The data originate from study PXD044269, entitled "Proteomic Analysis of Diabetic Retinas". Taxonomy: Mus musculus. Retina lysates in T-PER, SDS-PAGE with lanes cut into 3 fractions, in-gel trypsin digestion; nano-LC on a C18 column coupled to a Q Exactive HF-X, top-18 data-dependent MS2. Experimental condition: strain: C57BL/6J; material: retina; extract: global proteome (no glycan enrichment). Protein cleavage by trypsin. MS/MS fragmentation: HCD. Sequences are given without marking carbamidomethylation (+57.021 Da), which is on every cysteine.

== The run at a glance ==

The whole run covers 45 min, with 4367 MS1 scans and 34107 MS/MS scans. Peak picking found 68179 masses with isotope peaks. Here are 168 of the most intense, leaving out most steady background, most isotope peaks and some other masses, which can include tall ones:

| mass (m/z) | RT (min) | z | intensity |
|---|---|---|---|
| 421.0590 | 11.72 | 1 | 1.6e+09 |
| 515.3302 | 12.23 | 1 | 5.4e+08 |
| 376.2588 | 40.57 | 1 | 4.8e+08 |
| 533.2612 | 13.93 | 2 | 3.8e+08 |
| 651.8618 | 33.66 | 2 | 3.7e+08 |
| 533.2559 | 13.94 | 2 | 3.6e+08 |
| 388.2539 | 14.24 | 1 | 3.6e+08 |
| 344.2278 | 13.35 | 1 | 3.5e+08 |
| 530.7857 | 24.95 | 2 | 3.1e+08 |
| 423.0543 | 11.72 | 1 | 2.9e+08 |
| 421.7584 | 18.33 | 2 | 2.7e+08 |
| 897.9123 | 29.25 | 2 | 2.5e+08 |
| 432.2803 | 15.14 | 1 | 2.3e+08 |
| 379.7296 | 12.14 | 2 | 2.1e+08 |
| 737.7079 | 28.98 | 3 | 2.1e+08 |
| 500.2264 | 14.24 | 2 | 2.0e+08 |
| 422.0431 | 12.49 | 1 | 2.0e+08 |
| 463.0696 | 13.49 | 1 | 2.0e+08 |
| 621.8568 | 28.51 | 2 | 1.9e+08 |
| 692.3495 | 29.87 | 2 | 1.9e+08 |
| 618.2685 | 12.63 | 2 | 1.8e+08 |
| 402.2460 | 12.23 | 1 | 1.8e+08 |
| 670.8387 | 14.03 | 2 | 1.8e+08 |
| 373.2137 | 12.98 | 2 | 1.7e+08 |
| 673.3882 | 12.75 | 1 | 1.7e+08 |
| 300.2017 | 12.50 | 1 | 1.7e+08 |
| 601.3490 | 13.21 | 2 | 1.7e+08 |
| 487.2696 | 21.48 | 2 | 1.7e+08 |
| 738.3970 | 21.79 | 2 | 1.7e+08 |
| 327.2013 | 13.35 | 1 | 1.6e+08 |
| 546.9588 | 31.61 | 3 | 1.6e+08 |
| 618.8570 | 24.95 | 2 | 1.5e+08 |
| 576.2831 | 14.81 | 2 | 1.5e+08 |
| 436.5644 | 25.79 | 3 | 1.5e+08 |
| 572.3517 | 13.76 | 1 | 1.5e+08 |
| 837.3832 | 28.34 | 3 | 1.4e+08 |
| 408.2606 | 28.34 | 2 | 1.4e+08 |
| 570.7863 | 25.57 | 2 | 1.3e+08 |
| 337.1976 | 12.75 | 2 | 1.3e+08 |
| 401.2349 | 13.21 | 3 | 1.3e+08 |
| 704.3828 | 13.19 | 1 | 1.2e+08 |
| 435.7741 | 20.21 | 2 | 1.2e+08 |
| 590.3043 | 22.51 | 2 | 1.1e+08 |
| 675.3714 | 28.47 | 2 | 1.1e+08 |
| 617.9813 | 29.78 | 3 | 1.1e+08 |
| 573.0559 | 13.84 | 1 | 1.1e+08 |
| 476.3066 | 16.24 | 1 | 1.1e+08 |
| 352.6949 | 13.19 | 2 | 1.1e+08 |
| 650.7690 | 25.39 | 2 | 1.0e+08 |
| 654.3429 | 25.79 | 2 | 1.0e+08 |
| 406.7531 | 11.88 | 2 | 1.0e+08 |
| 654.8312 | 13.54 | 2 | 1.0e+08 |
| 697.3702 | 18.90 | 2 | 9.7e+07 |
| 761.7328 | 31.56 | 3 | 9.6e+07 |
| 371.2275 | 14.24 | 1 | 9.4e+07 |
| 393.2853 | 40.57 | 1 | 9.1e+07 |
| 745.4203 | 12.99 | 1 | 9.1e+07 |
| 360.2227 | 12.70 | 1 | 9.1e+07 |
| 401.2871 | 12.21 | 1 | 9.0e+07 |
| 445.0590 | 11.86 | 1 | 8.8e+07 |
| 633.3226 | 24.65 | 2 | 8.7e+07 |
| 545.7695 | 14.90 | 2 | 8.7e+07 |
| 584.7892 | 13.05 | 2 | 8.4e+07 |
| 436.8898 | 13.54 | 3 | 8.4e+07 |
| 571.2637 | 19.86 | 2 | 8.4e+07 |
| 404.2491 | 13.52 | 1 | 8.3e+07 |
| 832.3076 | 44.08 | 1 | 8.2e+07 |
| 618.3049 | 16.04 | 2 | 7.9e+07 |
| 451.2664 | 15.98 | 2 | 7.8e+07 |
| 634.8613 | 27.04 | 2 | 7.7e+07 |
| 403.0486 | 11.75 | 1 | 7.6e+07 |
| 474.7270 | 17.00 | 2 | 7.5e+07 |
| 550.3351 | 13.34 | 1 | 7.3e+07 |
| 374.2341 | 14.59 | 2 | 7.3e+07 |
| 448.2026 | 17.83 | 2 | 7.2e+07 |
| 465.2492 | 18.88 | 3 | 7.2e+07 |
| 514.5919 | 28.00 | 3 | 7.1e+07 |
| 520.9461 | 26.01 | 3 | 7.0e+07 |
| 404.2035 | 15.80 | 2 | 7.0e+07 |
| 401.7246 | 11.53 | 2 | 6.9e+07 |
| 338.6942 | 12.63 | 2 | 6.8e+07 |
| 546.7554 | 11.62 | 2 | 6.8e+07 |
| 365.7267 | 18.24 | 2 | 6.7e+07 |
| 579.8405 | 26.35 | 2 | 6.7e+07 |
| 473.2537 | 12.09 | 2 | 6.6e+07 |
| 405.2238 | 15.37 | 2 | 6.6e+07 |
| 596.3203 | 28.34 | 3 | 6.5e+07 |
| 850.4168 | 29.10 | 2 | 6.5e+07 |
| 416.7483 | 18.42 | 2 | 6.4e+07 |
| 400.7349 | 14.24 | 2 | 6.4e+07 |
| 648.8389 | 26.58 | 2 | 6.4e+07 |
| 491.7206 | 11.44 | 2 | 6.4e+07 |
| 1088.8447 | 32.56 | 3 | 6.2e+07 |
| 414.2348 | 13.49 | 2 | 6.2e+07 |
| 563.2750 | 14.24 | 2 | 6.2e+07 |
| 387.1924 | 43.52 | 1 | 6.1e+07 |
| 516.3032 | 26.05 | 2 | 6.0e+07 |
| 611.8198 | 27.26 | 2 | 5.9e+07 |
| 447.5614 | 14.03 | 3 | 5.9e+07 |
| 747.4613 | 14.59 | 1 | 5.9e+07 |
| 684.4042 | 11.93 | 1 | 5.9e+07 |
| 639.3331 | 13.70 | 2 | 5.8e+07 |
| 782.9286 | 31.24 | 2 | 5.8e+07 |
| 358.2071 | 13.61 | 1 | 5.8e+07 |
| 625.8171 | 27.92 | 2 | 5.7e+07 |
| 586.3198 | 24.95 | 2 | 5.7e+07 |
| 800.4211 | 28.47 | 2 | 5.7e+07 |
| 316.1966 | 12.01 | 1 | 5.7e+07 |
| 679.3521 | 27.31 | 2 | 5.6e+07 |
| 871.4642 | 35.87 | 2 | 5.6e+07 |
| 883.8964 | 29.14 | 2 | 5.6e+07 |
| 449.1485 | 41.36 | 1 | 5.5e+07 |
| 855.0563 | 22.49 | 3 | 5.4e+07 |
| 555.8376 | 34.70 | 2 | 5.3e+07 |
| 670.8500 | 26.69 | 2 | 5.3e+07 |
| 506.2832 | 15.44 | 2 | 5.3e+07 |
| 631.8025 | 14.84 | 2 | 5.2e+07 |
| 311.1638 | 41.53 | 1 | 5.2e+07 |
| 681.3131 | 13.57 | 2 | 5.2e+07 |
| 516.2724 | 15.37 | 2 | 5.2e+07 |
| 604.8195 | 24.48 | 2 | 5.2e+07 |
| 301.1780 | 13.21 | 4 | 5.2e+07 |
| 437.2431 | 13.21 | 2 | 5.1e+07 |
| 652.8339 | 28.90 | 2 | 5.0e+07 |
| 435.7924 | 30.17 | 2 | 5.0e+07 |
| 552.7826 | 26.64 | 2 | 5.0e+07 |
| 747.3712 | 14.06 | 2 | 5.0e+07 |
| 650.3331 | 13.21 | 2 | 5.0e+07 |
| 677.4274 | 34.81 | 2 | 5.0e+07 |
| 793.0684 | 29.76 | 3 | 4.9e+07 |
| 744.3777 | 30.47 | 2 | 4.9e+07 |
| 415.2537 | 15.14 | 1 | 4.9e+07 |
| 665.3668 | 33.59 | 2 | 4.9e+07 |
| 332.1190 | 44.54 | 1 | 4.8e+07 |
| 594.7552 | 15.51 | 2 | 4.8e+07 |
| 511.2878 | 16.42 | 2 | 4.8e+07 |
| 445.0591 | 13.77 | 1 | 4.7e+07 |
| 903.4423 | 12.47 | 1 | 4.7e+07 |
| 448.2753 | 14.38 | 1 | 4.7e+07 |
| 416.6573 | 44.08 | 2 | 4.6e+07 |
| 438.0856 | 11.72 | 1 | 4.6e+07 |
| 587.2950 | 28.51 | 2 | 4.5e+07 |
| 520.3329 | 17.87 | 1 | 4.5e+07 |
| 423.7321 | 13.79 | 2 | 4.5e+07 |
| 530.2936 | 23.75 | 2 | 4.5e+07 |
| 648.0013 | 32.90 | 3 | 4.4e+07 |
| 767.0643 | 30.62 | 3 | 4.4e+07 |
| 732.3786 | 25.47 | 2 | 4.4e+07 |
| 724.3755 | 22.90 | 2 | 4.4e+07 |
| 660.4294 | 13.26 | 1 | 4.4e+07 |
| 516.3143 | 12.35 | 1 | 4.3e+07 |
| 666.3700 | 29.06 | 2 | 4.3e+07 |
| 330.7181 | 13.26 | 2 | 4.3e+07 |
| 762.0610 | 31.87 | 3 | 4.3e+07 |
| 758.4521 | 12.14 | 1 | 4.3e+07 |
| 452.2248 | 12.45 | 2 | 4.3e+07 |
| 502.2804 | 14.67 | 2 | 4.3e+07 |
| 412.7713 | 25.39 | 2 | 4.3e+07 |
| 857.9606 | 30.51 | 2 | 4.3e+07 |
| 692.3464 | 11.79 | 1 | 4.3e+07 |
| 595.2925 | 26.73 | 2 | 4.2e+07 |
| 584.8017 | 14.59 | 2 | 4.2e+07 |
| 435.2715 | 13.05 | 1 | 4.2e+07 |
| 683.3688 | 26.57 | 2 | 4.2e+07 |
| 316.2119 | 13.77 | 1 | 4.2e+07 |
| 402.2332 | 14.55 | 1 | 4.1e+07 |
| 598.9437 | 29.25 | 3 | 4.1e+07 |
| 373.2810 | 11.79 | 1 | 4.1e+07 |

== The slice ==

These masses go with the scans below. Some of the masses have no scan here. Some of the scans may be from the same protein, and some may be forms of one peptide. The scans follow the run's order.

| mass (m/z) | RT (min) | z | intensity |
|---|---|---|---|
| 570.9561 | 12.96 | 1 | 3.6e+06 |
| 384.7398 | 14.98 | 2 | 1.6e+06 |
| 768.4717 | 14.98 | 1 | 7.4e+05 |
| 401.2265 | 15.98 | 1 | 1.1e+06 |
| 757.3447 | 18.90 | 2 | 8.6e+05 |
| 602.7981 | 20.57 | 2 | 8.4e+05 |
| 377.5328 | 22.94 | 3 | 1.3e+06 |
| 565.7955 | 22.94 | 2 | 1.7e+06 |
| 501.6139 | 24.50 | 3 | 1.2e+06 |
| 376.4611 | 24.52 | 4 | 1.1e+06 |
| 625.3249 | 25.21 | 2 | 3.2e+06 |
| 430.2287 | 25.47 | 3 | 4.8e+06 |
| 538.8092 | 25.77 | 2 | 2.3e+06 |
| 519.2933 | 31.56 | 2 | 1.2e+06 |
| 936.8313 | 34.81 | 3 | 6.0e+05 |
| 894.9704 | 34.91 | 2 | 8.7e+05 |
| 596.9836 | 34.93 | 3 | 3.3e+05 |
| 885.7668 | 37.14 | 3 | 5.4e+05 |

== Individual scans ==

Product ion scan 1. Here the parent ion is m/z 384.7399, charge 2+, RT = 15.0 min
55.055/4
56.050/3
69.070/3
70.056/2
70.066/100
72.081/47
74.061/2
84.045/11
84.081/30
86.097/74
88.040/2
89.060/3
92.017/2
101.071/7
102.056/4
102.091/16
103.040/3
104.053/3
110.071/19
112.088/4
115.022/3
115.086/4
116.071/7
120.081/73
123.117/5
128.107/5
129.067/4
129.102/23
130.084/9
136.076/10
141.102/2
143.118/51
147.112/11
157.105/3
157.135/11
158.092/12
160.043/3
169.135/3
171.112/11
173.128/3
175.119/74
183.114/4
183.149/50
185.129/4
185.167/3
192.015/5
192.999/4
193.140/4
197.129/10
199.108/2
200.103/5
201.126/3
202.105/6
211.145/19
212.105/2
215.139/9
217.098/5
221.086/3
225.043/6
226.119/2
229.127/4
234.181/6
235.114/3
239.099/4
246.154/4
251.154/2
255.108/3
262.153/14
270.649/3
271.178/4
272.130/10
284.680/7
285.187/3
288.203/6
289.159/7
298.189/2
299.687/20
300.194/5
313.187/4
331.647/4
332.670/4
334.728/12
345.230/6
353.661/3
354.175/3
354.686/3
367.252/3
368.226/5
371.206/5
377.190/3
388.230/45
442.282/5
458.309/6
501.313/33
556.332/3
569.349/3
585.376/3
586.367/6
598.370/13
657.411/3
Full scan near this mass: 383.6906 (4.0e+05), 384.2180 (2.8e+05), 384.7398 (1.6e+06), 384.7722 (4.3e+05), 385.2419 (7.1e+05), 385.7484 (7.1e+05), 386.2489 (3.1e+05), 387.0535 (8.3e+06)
Annotation: imm. P 70.066 | imm. V 72.081 | imm. L/I 86.097 | imm. R-NH3 112.088 | a(2) 143.118 | y(1)-NH3 158.092 | internal VP-CO 169.135 | b(2) 171.112 | y(1) 175.119 | internal PL-CO 183.149 | internal VP 197.129 | internal PL 211.145 | y(2) 289.159 | y(5)^2 299.687 | y(3)-NH3 371.206 | y(3) 388.230 | y(4) 501.313 | y(5) 598.370
Proposed sequence: AVPLVNR (90%)

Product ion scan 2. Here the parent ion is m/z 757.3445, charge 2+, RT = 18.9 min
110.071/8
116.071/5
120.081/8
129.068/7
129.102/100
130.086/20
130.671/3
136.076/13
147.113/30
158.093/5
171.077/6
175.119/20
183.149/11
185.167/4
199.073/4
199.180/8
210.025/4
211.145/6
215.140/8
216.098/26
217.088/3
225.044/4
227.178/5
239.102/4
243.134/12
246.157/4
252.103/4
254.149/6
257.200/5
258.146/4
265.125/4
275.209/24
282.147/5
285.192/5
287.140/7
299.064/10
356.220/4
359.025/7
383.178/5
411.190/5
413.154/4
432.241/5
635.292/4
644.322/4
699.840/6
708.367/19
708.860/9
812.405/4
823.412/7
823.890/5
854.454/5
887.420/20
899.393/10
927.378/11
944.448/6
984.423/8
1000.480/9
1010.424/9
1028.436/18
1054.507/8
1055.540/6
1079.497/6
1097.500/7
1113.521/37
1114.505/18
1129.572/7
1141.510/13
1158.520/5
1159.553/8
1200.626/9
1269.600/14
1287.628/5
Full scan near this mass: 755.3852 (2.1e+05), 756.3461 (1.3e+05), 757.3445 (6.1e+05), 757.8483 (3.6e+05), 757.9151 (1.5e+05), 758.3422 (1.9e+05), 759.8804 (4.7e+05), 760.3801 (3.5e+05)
Annotation: nothing assigned
Proposed sequence: not identified

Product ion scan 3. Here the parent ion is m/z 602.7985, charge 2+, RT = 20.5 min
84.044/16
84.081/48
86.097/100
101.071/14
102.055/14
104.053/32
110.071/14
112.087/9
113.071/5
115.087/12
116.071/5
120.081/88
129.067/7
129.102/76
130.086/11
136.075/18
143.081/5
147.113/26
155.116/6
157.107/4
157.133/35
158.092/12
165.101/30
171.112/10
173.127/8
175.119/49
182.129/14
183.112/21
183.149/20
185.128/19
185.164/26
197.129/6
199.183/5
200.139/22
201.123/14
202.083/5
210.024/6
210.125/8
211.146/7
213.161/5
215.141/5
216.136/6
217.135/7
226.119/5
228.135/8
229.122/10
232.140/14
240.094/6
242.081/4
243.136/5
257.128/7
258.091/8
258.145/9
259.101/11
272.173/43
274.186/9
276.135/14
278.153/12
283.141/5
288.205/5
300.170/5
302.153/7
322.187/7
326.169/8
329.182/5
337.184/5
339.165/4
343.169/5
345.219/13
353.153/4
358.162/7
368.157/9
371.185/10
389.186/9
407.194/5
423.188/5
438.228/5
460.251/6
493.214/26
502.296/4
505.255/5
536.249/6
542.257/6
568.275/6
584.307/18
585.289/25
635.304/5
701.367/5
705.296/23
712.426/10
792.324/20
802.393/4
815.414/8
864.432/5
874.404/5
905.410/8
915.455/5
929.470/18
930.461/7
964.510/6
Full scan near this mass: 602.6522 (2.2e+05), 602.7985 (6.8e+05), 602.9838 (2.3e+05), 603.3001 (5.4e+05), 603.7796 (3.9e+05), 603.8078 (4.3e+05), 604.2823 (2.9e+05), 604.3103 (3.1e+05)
Annotation: imm. Q-NH3 84.044 | imm. L/I 86.097 | imm. Q 101.071 | imm. R-NH3 112.087 | imm. F 120.081 | y(1)-H2O 157.107 | y(1)-NH3 158.092 | y(1) 175.119 | y(2) 232.140 | b(2) 276.135 | y(3) 345.219 | y(4) 505.255 | b(5)-H2O 585.289 | y(6) 701.367 | y(7) 815.414 | y(8) 929.470
Proposed sequence: FQNNVPCLGR (99%)

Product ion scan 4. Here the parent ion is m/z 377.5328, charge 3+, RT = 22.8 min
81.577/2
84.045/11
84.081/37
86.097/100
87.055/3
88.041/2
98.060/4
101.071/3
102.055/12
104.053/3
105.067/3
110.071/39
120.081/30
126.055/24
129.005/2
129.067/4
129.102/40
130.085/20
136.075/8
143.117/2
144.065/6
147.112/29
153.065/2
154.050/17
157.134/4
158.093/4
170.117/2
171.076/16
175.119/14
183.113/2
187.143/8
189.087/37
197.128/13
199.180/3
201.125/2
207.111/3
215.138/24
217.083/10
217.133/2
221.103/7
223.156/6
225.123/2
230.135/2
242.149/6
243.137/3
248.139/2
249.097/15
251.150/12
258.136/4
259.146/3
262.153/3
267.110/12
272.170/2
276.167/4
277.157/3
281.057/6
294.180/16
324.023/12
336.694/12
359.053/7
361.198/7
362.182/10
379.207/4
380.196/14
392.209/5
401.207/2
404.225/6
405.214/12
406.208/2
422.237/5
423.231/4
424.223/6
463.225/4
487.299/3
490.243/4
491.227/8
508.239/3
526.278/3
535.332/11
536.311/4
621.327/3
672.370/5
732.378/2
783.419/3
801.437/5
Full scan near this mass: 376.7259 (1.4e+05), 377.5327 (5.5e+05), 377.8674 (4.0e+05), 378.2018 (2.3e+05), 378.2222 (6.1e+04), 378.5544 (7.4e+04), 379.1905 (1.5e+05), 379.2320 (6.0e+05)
Annotation: imm. E-H2O 84.045 | imm. K-NH3 84.081 | imm. L/I 86.097 | imm. Q 101.071 | imm. E 102.055 | imm. H 110.071 | imm. F 120.081 | y(1)-H2O 129.102 | y(1)-NH3 130.085 | y(1) 147.112 | a(2) 189.087 | b(2) 217.083 | internal HL-CO 223.156 | internal LQ 242.149 | internal EH-H2O 249.097 | internal HL 251.150 | internal EH 267.110 | y(2)-NH3 277.157 | y(2) 294.180 | y(5)^2 336.694 | internal HLQ 379.207 | y(6)-H2O^2 392.209 | y(3)-H2O 404.225 | y(3)-NH3 405.214 | y(3) 422.237 | internal HLQF 526.278 | y(4) 535.332 | y(5) 672.370 | y(6)-H2O 783.419 | y(6) 801.437
Proposed sequence: SEIEHLQFK (99%)

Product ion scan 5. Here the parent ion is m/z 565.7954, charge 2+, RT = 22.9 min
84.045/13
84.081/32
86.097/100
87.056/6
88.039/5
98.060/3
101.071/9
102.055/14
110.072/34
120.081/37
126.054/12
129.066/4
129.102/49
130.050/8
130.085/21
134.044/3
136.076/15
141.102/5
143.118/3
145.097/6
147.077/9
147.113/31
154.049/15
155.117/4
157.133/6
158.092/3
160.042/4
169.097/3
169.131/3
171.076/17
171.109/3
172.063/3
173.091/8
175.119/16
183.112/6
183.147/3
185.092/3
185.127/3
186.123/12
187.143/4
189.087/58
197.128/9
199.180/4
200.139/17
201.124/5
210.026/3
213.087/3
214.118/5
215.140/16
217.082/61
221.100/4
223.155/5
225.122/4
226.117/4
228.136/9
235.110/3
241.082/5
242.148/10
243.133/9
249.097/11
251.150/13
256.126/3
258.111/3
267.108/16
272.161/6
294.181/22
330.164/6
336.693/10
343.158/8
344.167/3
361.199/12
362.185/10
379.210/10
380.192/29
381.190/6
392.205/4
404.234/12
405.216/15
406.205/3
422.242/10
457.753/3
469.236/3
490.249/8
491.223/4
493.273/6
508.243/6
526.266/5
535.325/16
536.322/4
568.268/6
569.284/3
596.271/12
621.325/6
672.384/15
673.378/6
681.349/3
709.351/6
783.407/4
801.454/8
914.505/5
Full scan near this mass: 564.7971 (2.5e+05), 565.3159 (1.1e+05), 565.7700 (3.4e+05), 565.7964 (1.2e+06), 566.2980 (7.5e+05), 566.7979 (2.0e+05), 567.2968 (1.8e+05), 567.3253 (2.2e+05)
The same neutral mass as scan 4, at another charge and at about the same time. The peaks in common include scan 4's b(2), y(1), y(2), y(3), y(4), y(5) and y(5)^2.
Annotation: imm. E-H2O 84.045 | imm. K-NH3 84.081 | imm. L/I 86.097 | imm. Q 101.071 | imm. E 102.055 | imm. H 110.072 | imm. F 120.081 | y(1)-H2O 129.102 | y(1)-NH3 130.085 | y(1) 147.113 | a(2) 189.087 | internal EI-CO 215.140 | b(2) 217.082 | internal HL-CO 223.155 | internal EI-H2O 225.122 | internal LQ 242.148 | internal EI 243.133 | internal EH-H2O 249.097 | internal HL 251.150 | internal EH 267.108 | y(2) 294.181 | b(3) 330.164 | y(5)^2 336.693 | internal HLQ 379.210 | internal IEH 380.192 | y(6)-H2O^2 392.205 | y(3)-NH3 405.216 | y(3) 422.242 | y(7)^2 457.753 | y(4) 535.325 | a(5) 568.268 | b(5) 596.271 | y(5) 672.384 | b(6) 709.351 | y(6)-H2O 783.407 | y(7) 914.505
Proposed sequence: SEIEHLQFK (99%)

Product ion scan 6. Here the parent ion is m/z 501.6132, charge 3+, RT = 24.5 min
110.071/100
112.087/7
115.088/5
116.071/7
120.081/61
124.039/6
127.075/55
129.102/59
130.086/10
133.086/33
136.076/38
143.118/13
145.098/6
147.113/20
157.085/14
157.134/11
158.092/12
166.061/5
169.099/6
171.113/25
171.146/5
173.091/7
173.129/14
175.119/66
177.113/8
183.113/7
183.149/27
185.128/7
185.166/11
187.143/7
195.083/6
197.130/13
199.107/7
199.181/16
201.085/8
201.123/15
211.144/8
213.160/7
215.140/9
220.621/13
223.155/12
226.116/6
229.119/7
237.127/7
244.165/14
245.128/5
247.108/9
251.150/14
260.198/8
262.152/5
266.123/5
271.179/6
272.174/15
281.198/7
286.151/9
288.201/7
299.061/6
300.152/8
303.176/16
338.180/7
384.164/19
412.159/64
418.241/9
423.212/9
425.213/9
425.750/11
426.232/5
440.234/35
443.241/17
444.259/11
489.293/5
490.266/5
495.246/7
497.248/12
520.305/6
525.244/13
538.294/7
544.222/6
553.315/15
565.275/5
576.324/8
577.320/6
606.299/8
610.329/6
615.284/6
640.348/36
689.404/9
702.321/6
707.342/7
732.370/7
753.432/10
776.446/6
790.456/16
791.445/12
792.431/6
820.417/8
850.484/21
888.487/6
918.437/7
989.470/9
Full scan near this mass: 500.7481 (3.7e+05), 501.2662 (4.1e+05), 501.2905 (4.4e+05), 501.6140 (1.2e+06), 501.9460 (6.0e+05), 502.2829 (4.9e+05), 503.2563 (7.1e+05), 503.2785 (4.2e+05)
Annotation: imm. H 110.071 | imm. R-NH3 112.087 | imm. Y 136.076 | y(1)-NH3 158.092 | y(1) 175.119 | y(3)^2 220.621 | a(2) 247.108 | y(2)-NH3 286.151 | y(2) 303.176 | internal SLH 338.180 | a(3) 384.164 | b(3) 412.159 | y(3)-NH3 423.212 | y(7)^2 425.750 | y(3) 440.234 | a(4) 497.248 | b(4) 525.244 | y(4) 553.315 | y(5) 640.348 | b(6)-H2O 732.370 | y(6) 753.432 | y(7) 850.484
Proposed sequence: [Gln->pyro-Glu]-QYHIKPLSLHQR (99%)

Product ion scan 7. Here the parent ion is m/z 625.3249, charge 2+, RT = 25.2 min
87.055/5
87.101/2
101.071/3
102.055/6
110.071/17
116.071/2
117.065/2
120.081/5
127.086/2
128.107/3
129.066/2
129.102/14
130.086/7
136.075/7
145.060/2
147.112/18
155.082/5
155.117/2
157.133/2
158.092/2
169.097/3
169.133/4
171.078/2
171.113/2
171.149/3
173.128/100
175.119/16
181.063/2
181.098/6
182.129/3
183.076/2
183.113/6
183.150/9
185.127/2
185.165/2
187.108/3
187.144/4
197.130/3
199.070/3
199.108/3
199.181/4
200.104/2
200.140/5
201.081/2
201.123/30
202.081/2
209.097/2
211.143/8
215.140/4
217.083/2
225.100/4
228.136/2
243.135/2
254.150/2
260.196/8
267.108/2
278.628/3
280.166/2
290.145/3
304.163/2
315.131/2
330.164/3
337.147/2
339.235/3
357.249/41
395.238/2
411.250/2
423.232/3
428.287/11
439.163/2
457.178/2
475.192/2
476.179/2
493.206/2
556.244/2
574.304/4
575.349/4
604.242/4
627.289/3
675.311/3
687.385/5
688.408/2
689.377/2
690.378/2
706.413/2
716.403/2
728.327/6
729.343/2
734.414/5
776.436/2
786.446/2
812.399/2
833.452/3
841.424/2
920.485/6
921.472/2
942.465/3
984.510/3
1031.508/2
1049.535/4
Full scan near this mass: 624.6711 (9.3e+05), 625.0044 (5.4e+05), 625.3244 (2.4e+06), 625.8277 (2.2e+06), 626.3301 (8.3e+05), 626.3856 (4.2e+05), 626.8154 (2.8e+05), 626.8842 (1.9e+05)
Annotation: imm. N 87.055 | imm. E 102.055 | internal SG-CO 117.065 | imm. F 120.081 | y(1)-H2O 129.102 | y(1)-NH3 130.086 | internal SG 145.060 | y(1) 147.112 | internal AP 169.097 | a(2) 173.128 | b(2)-H2O 183.113 | internal PL-CO 183.150 | internal ES-H2O 199.070 | b(2) 201.123 | internal SN 202.081 | internal PL 211.143 | internal LE-CO 215.140 | internal ES 217.083 | internal LE 243.135 | y(2) 260.196 | b(3) 330.164 | y(3) 357.249 | y(4) 428.287 | y(5) 575.349 | y(7) 776.436 | y(8) 833.452 | y(9) 920.485 | y(10)-H2O 1031.508 | y(10) 1049.535
Proposed sequence: SLESGSNFAPLK (99%)

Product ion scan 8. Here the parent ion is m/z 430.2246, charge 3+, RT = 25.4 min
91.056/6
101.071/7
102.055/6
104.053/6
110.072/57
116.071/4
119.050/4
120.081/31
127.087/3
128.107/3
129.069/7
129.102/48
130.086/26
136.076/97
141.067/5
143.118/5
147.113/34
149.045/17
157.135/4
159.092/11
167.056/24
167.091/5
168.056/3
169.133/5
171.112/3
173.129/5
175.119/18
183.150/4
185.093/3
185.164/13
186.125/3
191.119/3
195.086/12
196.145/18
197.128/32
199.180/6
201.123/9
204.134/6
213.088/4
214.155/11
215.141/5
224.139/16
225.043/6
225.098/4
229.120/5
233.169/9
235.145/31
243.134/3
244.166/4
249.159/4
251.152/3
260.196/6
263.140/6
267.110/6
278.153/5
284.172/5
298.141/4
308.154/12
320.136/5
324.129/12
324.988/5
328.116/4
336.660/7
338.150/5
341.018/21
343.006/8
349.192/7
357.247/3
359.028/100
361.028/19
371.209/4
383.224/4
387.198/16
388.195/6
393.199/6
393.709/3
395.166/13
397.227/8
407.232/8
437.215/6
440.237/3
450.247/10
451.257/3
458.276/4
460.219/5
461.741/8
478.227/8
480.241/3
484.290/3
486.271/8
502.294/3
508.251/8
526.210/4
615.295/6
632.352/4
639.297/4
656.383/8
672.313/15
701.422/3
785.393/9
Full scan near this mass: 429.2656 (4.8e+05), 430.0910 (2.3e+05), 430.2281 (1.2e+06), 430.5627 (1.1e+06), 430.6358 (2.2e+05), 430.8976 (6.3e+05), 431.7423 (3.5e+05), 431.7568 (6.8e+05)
Annotation: nothing assigned
Proposed sequence: no reliable match

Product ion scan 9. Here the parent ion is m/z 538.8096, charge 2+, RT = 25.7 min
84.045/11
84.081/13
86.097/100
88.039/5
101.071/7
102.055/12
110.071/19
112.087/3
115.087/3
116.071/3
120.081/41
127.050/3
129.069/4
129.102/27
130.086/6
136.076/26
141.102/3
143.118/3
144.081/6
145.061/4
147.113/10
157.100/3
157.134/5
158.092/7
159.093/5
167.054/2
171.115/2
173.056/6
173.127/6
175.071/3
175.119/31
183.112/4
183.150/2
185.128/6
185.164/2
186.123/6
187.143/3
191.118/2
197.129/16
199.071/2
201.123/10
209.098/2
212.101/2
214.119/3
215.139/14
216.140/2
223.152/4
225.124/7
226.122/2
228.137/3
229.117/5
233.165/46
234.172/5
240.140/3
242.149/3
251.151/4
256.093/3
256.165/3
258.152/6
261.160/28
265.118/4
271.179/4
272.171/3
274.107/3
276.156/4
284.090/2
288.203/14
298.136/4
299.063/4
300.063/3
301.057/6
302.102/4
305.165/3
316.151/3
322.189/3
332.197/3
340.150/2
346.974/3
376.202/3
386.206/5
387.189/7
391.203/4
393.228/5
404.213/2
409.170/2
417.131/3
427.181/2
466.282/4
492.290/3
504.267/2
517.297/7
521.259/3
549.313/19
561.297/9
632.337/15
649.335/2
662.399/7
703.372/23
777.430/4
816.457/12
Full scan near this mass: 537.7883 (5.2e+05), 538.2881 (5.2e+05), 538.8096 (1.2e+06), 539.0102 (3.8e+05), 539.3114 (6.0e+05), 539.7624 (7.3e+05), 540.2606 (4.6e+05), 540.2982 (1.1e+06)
Annotation: imm. E-H2O 84.045 | imm. L/I 86.097 | imm. E 102.055 | imm. R-NH3 112.087 | imm. F 120.081 | internal GS-H2O 127.050 | internal GS 145.061 | internal IA-CO 157.134 | y(1)-NH3 158.092 | y(1) 175.119 | internal IA 185.128 | a(2) 233.165 | internal IAA 256.165 | b(2) 261.160 | y(2)-NH3 271.179 | y(2) 288.203 | internal FIA 332.197 | internal GSEI 387.189 | y(5) 561.297 | y(6) 632.337 | y(7) 703.372 | y(8) 816.457
Proposed sequence: IFIAAGSEIR (99%)

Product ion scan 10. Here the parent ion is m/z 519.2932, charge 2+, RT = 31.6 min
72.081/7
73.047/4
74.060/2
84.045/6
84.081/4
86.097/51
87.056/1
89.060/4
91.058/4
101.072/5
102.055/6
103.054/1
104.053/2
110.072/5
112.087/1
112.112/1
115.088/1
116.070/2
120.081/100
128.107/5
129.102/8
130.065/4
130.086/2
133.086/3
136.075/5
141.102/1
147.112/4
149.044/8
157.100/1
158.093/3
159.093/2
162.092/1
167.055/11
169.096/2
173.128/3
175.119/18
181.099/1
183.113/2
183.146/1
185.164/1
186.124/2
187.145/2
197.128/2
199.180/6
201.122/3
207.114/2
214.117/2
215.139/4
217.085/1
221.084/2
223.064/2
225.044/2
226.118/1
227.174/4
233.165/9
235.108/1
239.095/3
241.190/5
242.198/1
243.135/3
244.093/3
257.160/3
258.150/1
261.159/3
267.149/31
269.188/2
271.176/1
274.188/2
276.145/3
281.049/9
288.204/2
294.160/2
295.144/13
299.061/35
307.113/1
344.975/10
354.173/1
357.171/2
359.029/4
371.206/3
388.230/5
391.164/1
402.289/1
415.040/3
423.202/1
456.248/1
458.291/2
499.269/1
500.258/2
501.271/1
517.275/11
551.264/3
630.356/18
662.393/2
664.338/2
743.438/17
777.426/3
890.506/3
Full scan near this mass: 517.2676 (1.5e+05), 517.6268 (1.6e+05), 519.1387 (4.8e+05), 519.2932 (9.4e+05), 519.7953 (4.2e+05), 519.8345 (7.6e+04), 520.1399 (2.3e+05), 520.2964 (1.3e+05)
Annotation: imm. V 72.081 | imm. E-H2O 84.045 | imm. L/I 86.097 | imm. N 87.056 | imm. E 102.055 | imm. R-NH3 112.087 | imm. F 120.081 | y(1)-NH3 158.093 | y(1) 175.119 | internal NV-CO 186.124 | internal LL-CO 199.180 | internal NV 214.117 | internal LE-CO 215.139 | internal LL 227.174 | internal FL-CO 233.165 | internal LE 243.135 | internal EN 244.093 | y(2)-NH3 257.160 | internal FL 261.159 | a(2) 267.149 | y(2) 274.188 | b(2) 295.144 | y(3)-NH3 371.206 | y(3) 388.230 | internal LENV 456.248 | y(4) 517.275 | y(5) 630.356 | y(6) 743.438 | y(7) 890.506
Proposed sequence: FFLLENVR (99%)

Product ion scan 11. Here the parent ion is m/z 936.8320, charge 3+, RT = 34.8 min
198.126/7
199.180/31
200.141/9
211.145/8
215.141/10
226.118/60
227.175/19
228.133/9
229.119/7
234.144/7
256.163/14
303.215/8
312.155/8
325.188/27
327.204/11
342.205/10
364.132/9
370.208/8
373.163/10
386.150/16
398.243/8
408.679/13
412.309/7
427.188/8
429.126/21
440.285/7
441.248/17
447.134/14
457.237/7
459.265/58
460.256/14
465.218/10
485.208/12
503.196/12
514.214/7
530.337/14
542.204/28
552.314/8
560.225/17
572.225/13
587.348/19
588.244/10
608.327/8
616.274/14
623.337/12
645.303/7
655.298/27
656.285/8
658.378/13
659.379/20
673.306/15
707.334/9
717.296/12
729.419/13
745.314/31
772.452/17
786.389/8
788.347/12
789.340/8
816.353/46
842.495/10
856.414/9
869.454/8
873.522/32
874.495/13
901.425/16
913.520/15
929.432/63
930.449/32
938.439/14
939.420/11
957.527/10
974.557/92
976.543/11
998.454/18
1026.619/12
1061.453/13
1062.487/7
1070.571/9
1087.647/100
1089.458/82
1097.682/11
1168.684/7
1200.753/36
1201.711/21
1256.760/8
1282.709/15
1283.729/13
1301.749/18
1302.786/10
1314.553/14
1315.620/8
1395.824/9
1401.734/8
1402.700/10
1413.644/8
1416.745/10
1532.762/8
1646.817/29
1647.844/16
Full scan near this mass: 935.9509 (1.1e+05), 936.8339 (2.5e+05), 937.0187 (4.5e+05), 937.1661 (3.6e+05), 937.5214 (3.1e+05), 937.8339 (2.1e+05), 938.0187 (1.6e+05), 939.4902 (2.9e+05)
Annotation: y(2) 234.144 | internal AAL 256.163 | internal PQV 325.188 | internal INAA 370.208 | internal CPQ 386.150 | y(4)-H2O 441.248 | y(4) 459.265 | b(5) 503.196 | internal PQVIN 552.314 | y(5) 587.348 | b(6) 616.274 | y(6) 658.378 | y(7) 729.419 | b(7) 745.314 | b(8) 816.353 | y(8) 842.495 | b(9) 929.432 | y(10) 1026.619 | b(10) 1089.458 | y(11) 1097.682 | y(12) 1168.684 | b(12) 1314.553 | y(14) 1395.824 | b(13) 1413.644
Proposed sequence: M[Oxidation]SAS[Dehydrated]QLEALCPQVINAALALAAKPQSK (40%) / M[Oxidation]S[Dehydrated]ASQLEALCPQVINAALALAAKPQSK (30%) / M[Oxidation]SASQLE[Dehydrated]ALCPQVINAALALAAKPQSK (20%)

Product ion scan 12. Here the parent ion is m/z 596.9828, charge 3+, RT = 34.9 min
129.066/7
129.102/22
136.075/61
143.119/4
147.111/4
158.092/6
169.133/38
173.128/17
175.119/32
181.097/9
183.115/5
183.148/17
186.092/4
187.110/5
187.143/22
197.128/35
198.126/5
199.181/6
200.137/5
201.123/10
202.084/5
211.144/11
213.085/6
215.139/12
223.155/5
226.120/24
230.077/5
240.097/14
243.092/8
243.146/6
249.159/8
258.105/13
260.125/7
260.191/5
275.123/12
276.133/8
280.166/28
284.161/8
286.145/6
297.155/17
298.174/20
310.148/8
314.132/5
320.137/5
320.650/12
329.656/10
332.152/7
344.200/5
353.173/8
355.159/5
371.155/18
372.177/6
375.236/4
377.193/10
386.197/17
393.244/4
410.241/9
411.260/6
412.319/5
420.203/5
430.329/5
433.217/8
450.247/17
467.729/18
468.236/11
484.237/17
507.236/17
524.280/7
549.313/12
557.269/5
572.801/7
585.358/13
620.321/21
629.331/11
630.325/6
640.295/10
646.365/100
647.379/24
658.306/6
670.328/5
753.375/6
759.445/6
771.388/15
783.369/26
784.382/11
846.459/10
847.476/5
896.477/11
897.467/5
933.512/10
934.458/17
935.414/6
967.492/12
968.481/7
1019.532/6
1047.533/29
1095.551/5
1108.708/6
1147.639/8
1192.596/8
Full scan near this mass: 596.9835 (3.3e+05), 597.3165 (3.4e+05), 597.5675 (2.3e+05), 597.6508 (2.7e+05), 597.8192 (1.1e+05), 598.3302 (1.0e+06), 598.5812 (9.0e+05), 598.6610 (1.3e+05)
Annotation: imm. Y 136.075 | y(1)-NH3 158.092 | y(1) 175.119 | b(3) 371.155 | y(3) 420.203 | b(4) 484.237 | y(4) 507.236 | y(5) 620.321 | y(6) 783.369 | y(7) 896.477 | y(8) 967.492 | y(9) 1095.551 | y(10) 1192.596
Proposed sequence: [Acetyl]-AEQLLPQALYLSNMR (99%)

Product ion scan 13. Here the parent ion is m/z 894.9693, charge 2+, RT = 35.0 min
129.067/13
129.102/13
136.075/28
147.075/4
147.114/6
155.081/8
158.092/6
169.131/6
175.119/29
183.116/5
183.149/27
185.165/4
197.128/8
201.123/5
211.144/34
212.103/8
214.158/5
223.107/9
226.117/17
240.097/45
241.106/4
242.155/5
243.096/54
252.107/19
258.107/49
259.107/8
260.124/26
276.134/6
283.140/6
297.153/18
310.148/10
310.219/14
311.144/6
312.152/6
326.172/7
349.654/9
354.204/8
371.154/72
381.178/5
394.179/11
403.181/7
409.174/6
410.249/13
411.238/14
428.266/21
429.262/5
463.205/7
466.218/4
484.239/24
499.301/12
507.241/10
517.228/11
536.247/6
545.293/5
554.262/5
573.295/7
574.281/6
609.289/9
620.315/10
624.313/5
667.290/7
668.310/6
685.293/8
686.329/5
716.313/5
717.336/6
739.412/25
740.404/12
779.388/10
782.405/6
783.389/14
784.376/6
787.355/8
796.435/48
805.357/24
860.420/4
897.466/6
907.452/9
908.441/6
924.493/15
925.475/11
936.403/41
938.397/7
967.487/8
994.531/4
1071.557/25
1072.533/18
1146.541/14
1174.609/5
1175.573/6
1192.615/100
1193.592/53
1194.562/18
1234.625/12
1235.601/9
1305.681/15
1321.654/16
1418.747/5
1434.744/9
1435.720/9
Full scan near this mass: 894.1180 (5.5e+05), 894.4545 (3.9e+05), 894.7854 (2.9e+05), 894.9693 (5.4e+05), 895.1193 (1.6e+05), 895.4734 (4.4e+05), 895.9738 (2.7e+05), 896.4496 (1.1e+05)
Same neutral mass as scan 12, in a different charge state and at about the same time. The peaks in common include that scan's b(3), b(4), y(1), y(4), y(5), y(8) and y(10).
Annotation: imm. Y 136.075 | y(1)-NH3 158.092 | y(1) 175.119 | b(2) 243.096 | internal PQA 297.153 | b(3) 371.154 | y(3)-NH3 403.181 | b(4) 484.239 | y(4) 507.241 | y(5) 620.315 | y(6) 783.389 | y(8) 967.487 | y(10)-H2O 1174.609 | y(10)-NH3 1175.573 | y(10) 1192.615 | y(11) 1305.681
Proposed sequence: [Acetyl]-AEQLLPQALYLSNMR (99%)

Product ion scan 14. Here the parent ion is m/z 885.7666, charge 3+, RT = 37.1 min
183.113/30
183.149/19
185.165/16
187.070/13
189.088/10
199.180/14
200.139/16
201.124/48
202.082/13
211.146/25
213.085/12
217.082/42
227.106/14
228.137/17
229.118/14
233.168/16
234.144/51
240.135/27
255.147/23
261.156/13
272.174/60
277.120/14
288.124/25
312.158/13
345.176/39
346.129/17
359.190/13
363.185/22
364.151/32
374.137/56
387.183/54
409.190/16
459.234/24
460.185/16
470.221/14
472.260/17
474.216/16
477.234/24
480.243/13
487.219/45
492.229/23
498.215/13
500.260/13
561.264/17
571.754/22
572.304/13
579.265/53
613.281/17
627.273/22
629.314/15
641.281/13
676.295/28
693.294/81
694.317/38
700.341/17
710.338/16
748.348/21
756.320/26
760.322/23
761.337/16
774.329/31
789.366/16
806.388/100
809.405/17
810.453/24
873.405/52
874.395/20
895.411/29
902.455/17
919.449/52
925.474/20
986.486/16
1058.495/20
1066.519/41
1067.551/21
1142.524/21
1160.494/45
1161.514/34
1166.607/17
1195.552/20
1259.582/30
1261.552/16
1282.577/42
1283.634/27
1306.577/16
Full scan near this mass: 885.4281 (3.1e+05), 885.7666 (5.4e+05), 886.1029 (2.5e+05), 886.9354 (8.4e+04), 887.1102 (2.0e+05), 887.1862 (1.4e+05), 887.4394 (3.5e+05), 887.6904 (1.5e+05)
Annotation: b(2)-H2O 183.113 | b(2) 201.124 | y(2) 234.144 | b(3)-H2O 240.135 | y(3)-H2O 345.176 | a(4) 359.190 | y(3) 363.185 | internal SEF 364.151 | internal PEM[Oxidation] 374.137 | b(4) 387.183 | y(4)-H2O 474.216 | internal ISEF 477.234 | internal PEM[Oxidation]I 487.219 | y(4) 492.229 | y(5) 579.265 | b(6) 613.281 | y(6) 693.294 | b(7) 760.322 | y(7)-NH3 789.366 | y(7) 806.388 | b(8)-CH4SO 809.405 | b(8) 873.405 | y(8)-NH3 902.455 | b(11)-H2O 1142.524 | b(11) 1160.494 | b(12) 1259.582
Proposed sequence: VTGEPEM[Oxidation]IGTEVISEFLINSEESK as its M+1 isotope (99%)

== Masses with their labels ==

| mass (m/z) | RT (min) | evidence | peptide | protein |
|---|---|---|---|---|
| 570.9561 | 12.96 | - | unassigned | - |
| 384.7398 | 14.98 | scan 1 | AVPLVNR | Tnfaip3 |
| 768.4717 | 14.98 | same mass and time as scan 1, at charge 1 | AVPLVNR | Tnfaip3 |
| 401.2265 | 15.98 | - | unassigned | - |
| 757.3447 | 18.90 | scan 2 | unassigned | - |
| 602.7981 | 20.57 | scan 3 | FQNNVPCLGR | Tnfaip3 |
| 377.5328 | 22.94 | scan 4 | SEIEHLQFK | Bbs7 |
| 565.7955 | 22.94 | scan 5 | SEIEHLQFK | Bbs7 |
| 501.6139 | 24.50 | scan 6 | [Gln->pyro-Glu]-QYHIKPLSLHQR | Bbs7 |
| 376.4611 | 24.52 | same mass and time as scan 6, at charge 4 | [Gln->pyro-Glu]-QYHIKPLSLHQR | Bbs7 |
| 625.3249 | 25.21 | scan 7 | SLESGSNFAPLK | Tnfaip3 |
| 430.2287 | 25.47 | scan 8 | unassigned | - |
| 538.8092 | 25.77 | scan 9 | IFIAAGSEIR | Bbs7 |
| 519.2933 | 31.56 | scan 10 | FFLLENVR | Dnmt1 |
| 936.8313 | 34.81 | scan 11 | M[Oxidation]SAS[Dehydrated]QLEALCPQVINAALALAAKPQSK (site uncertain) | Ctnna1 |
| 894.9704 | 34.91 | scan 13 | [Acetyl]-AEQLLPQALYLSNMR | Tnfaip3 |
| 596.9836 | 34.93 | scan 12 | [Acetyl]-AEQLLPQALYLSNMR | Tnfaip3 |
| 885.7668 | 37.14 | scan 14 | VTGEPEM[Oxidation]IGTEVISEFLINSEESK as its M+1 isotope | Trappc8 |

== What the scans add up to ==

- Scans 1, 3, 7, 12 and 13: 4 peptides of Tumor necrosis factor alpha-induced protein 3 (Tnfaip3, Q60769). These scans cover residues 2-16, 217-228, 272-278 and 636-645 of its 775 residues.
- Scans 4, 5, 6 and 9: 3 peptides of BBSome complex member BBS7 (Bbs7, Q8K2G4). These scans cover residues 82-91, 347-355 and 485-496 of its 715 residues.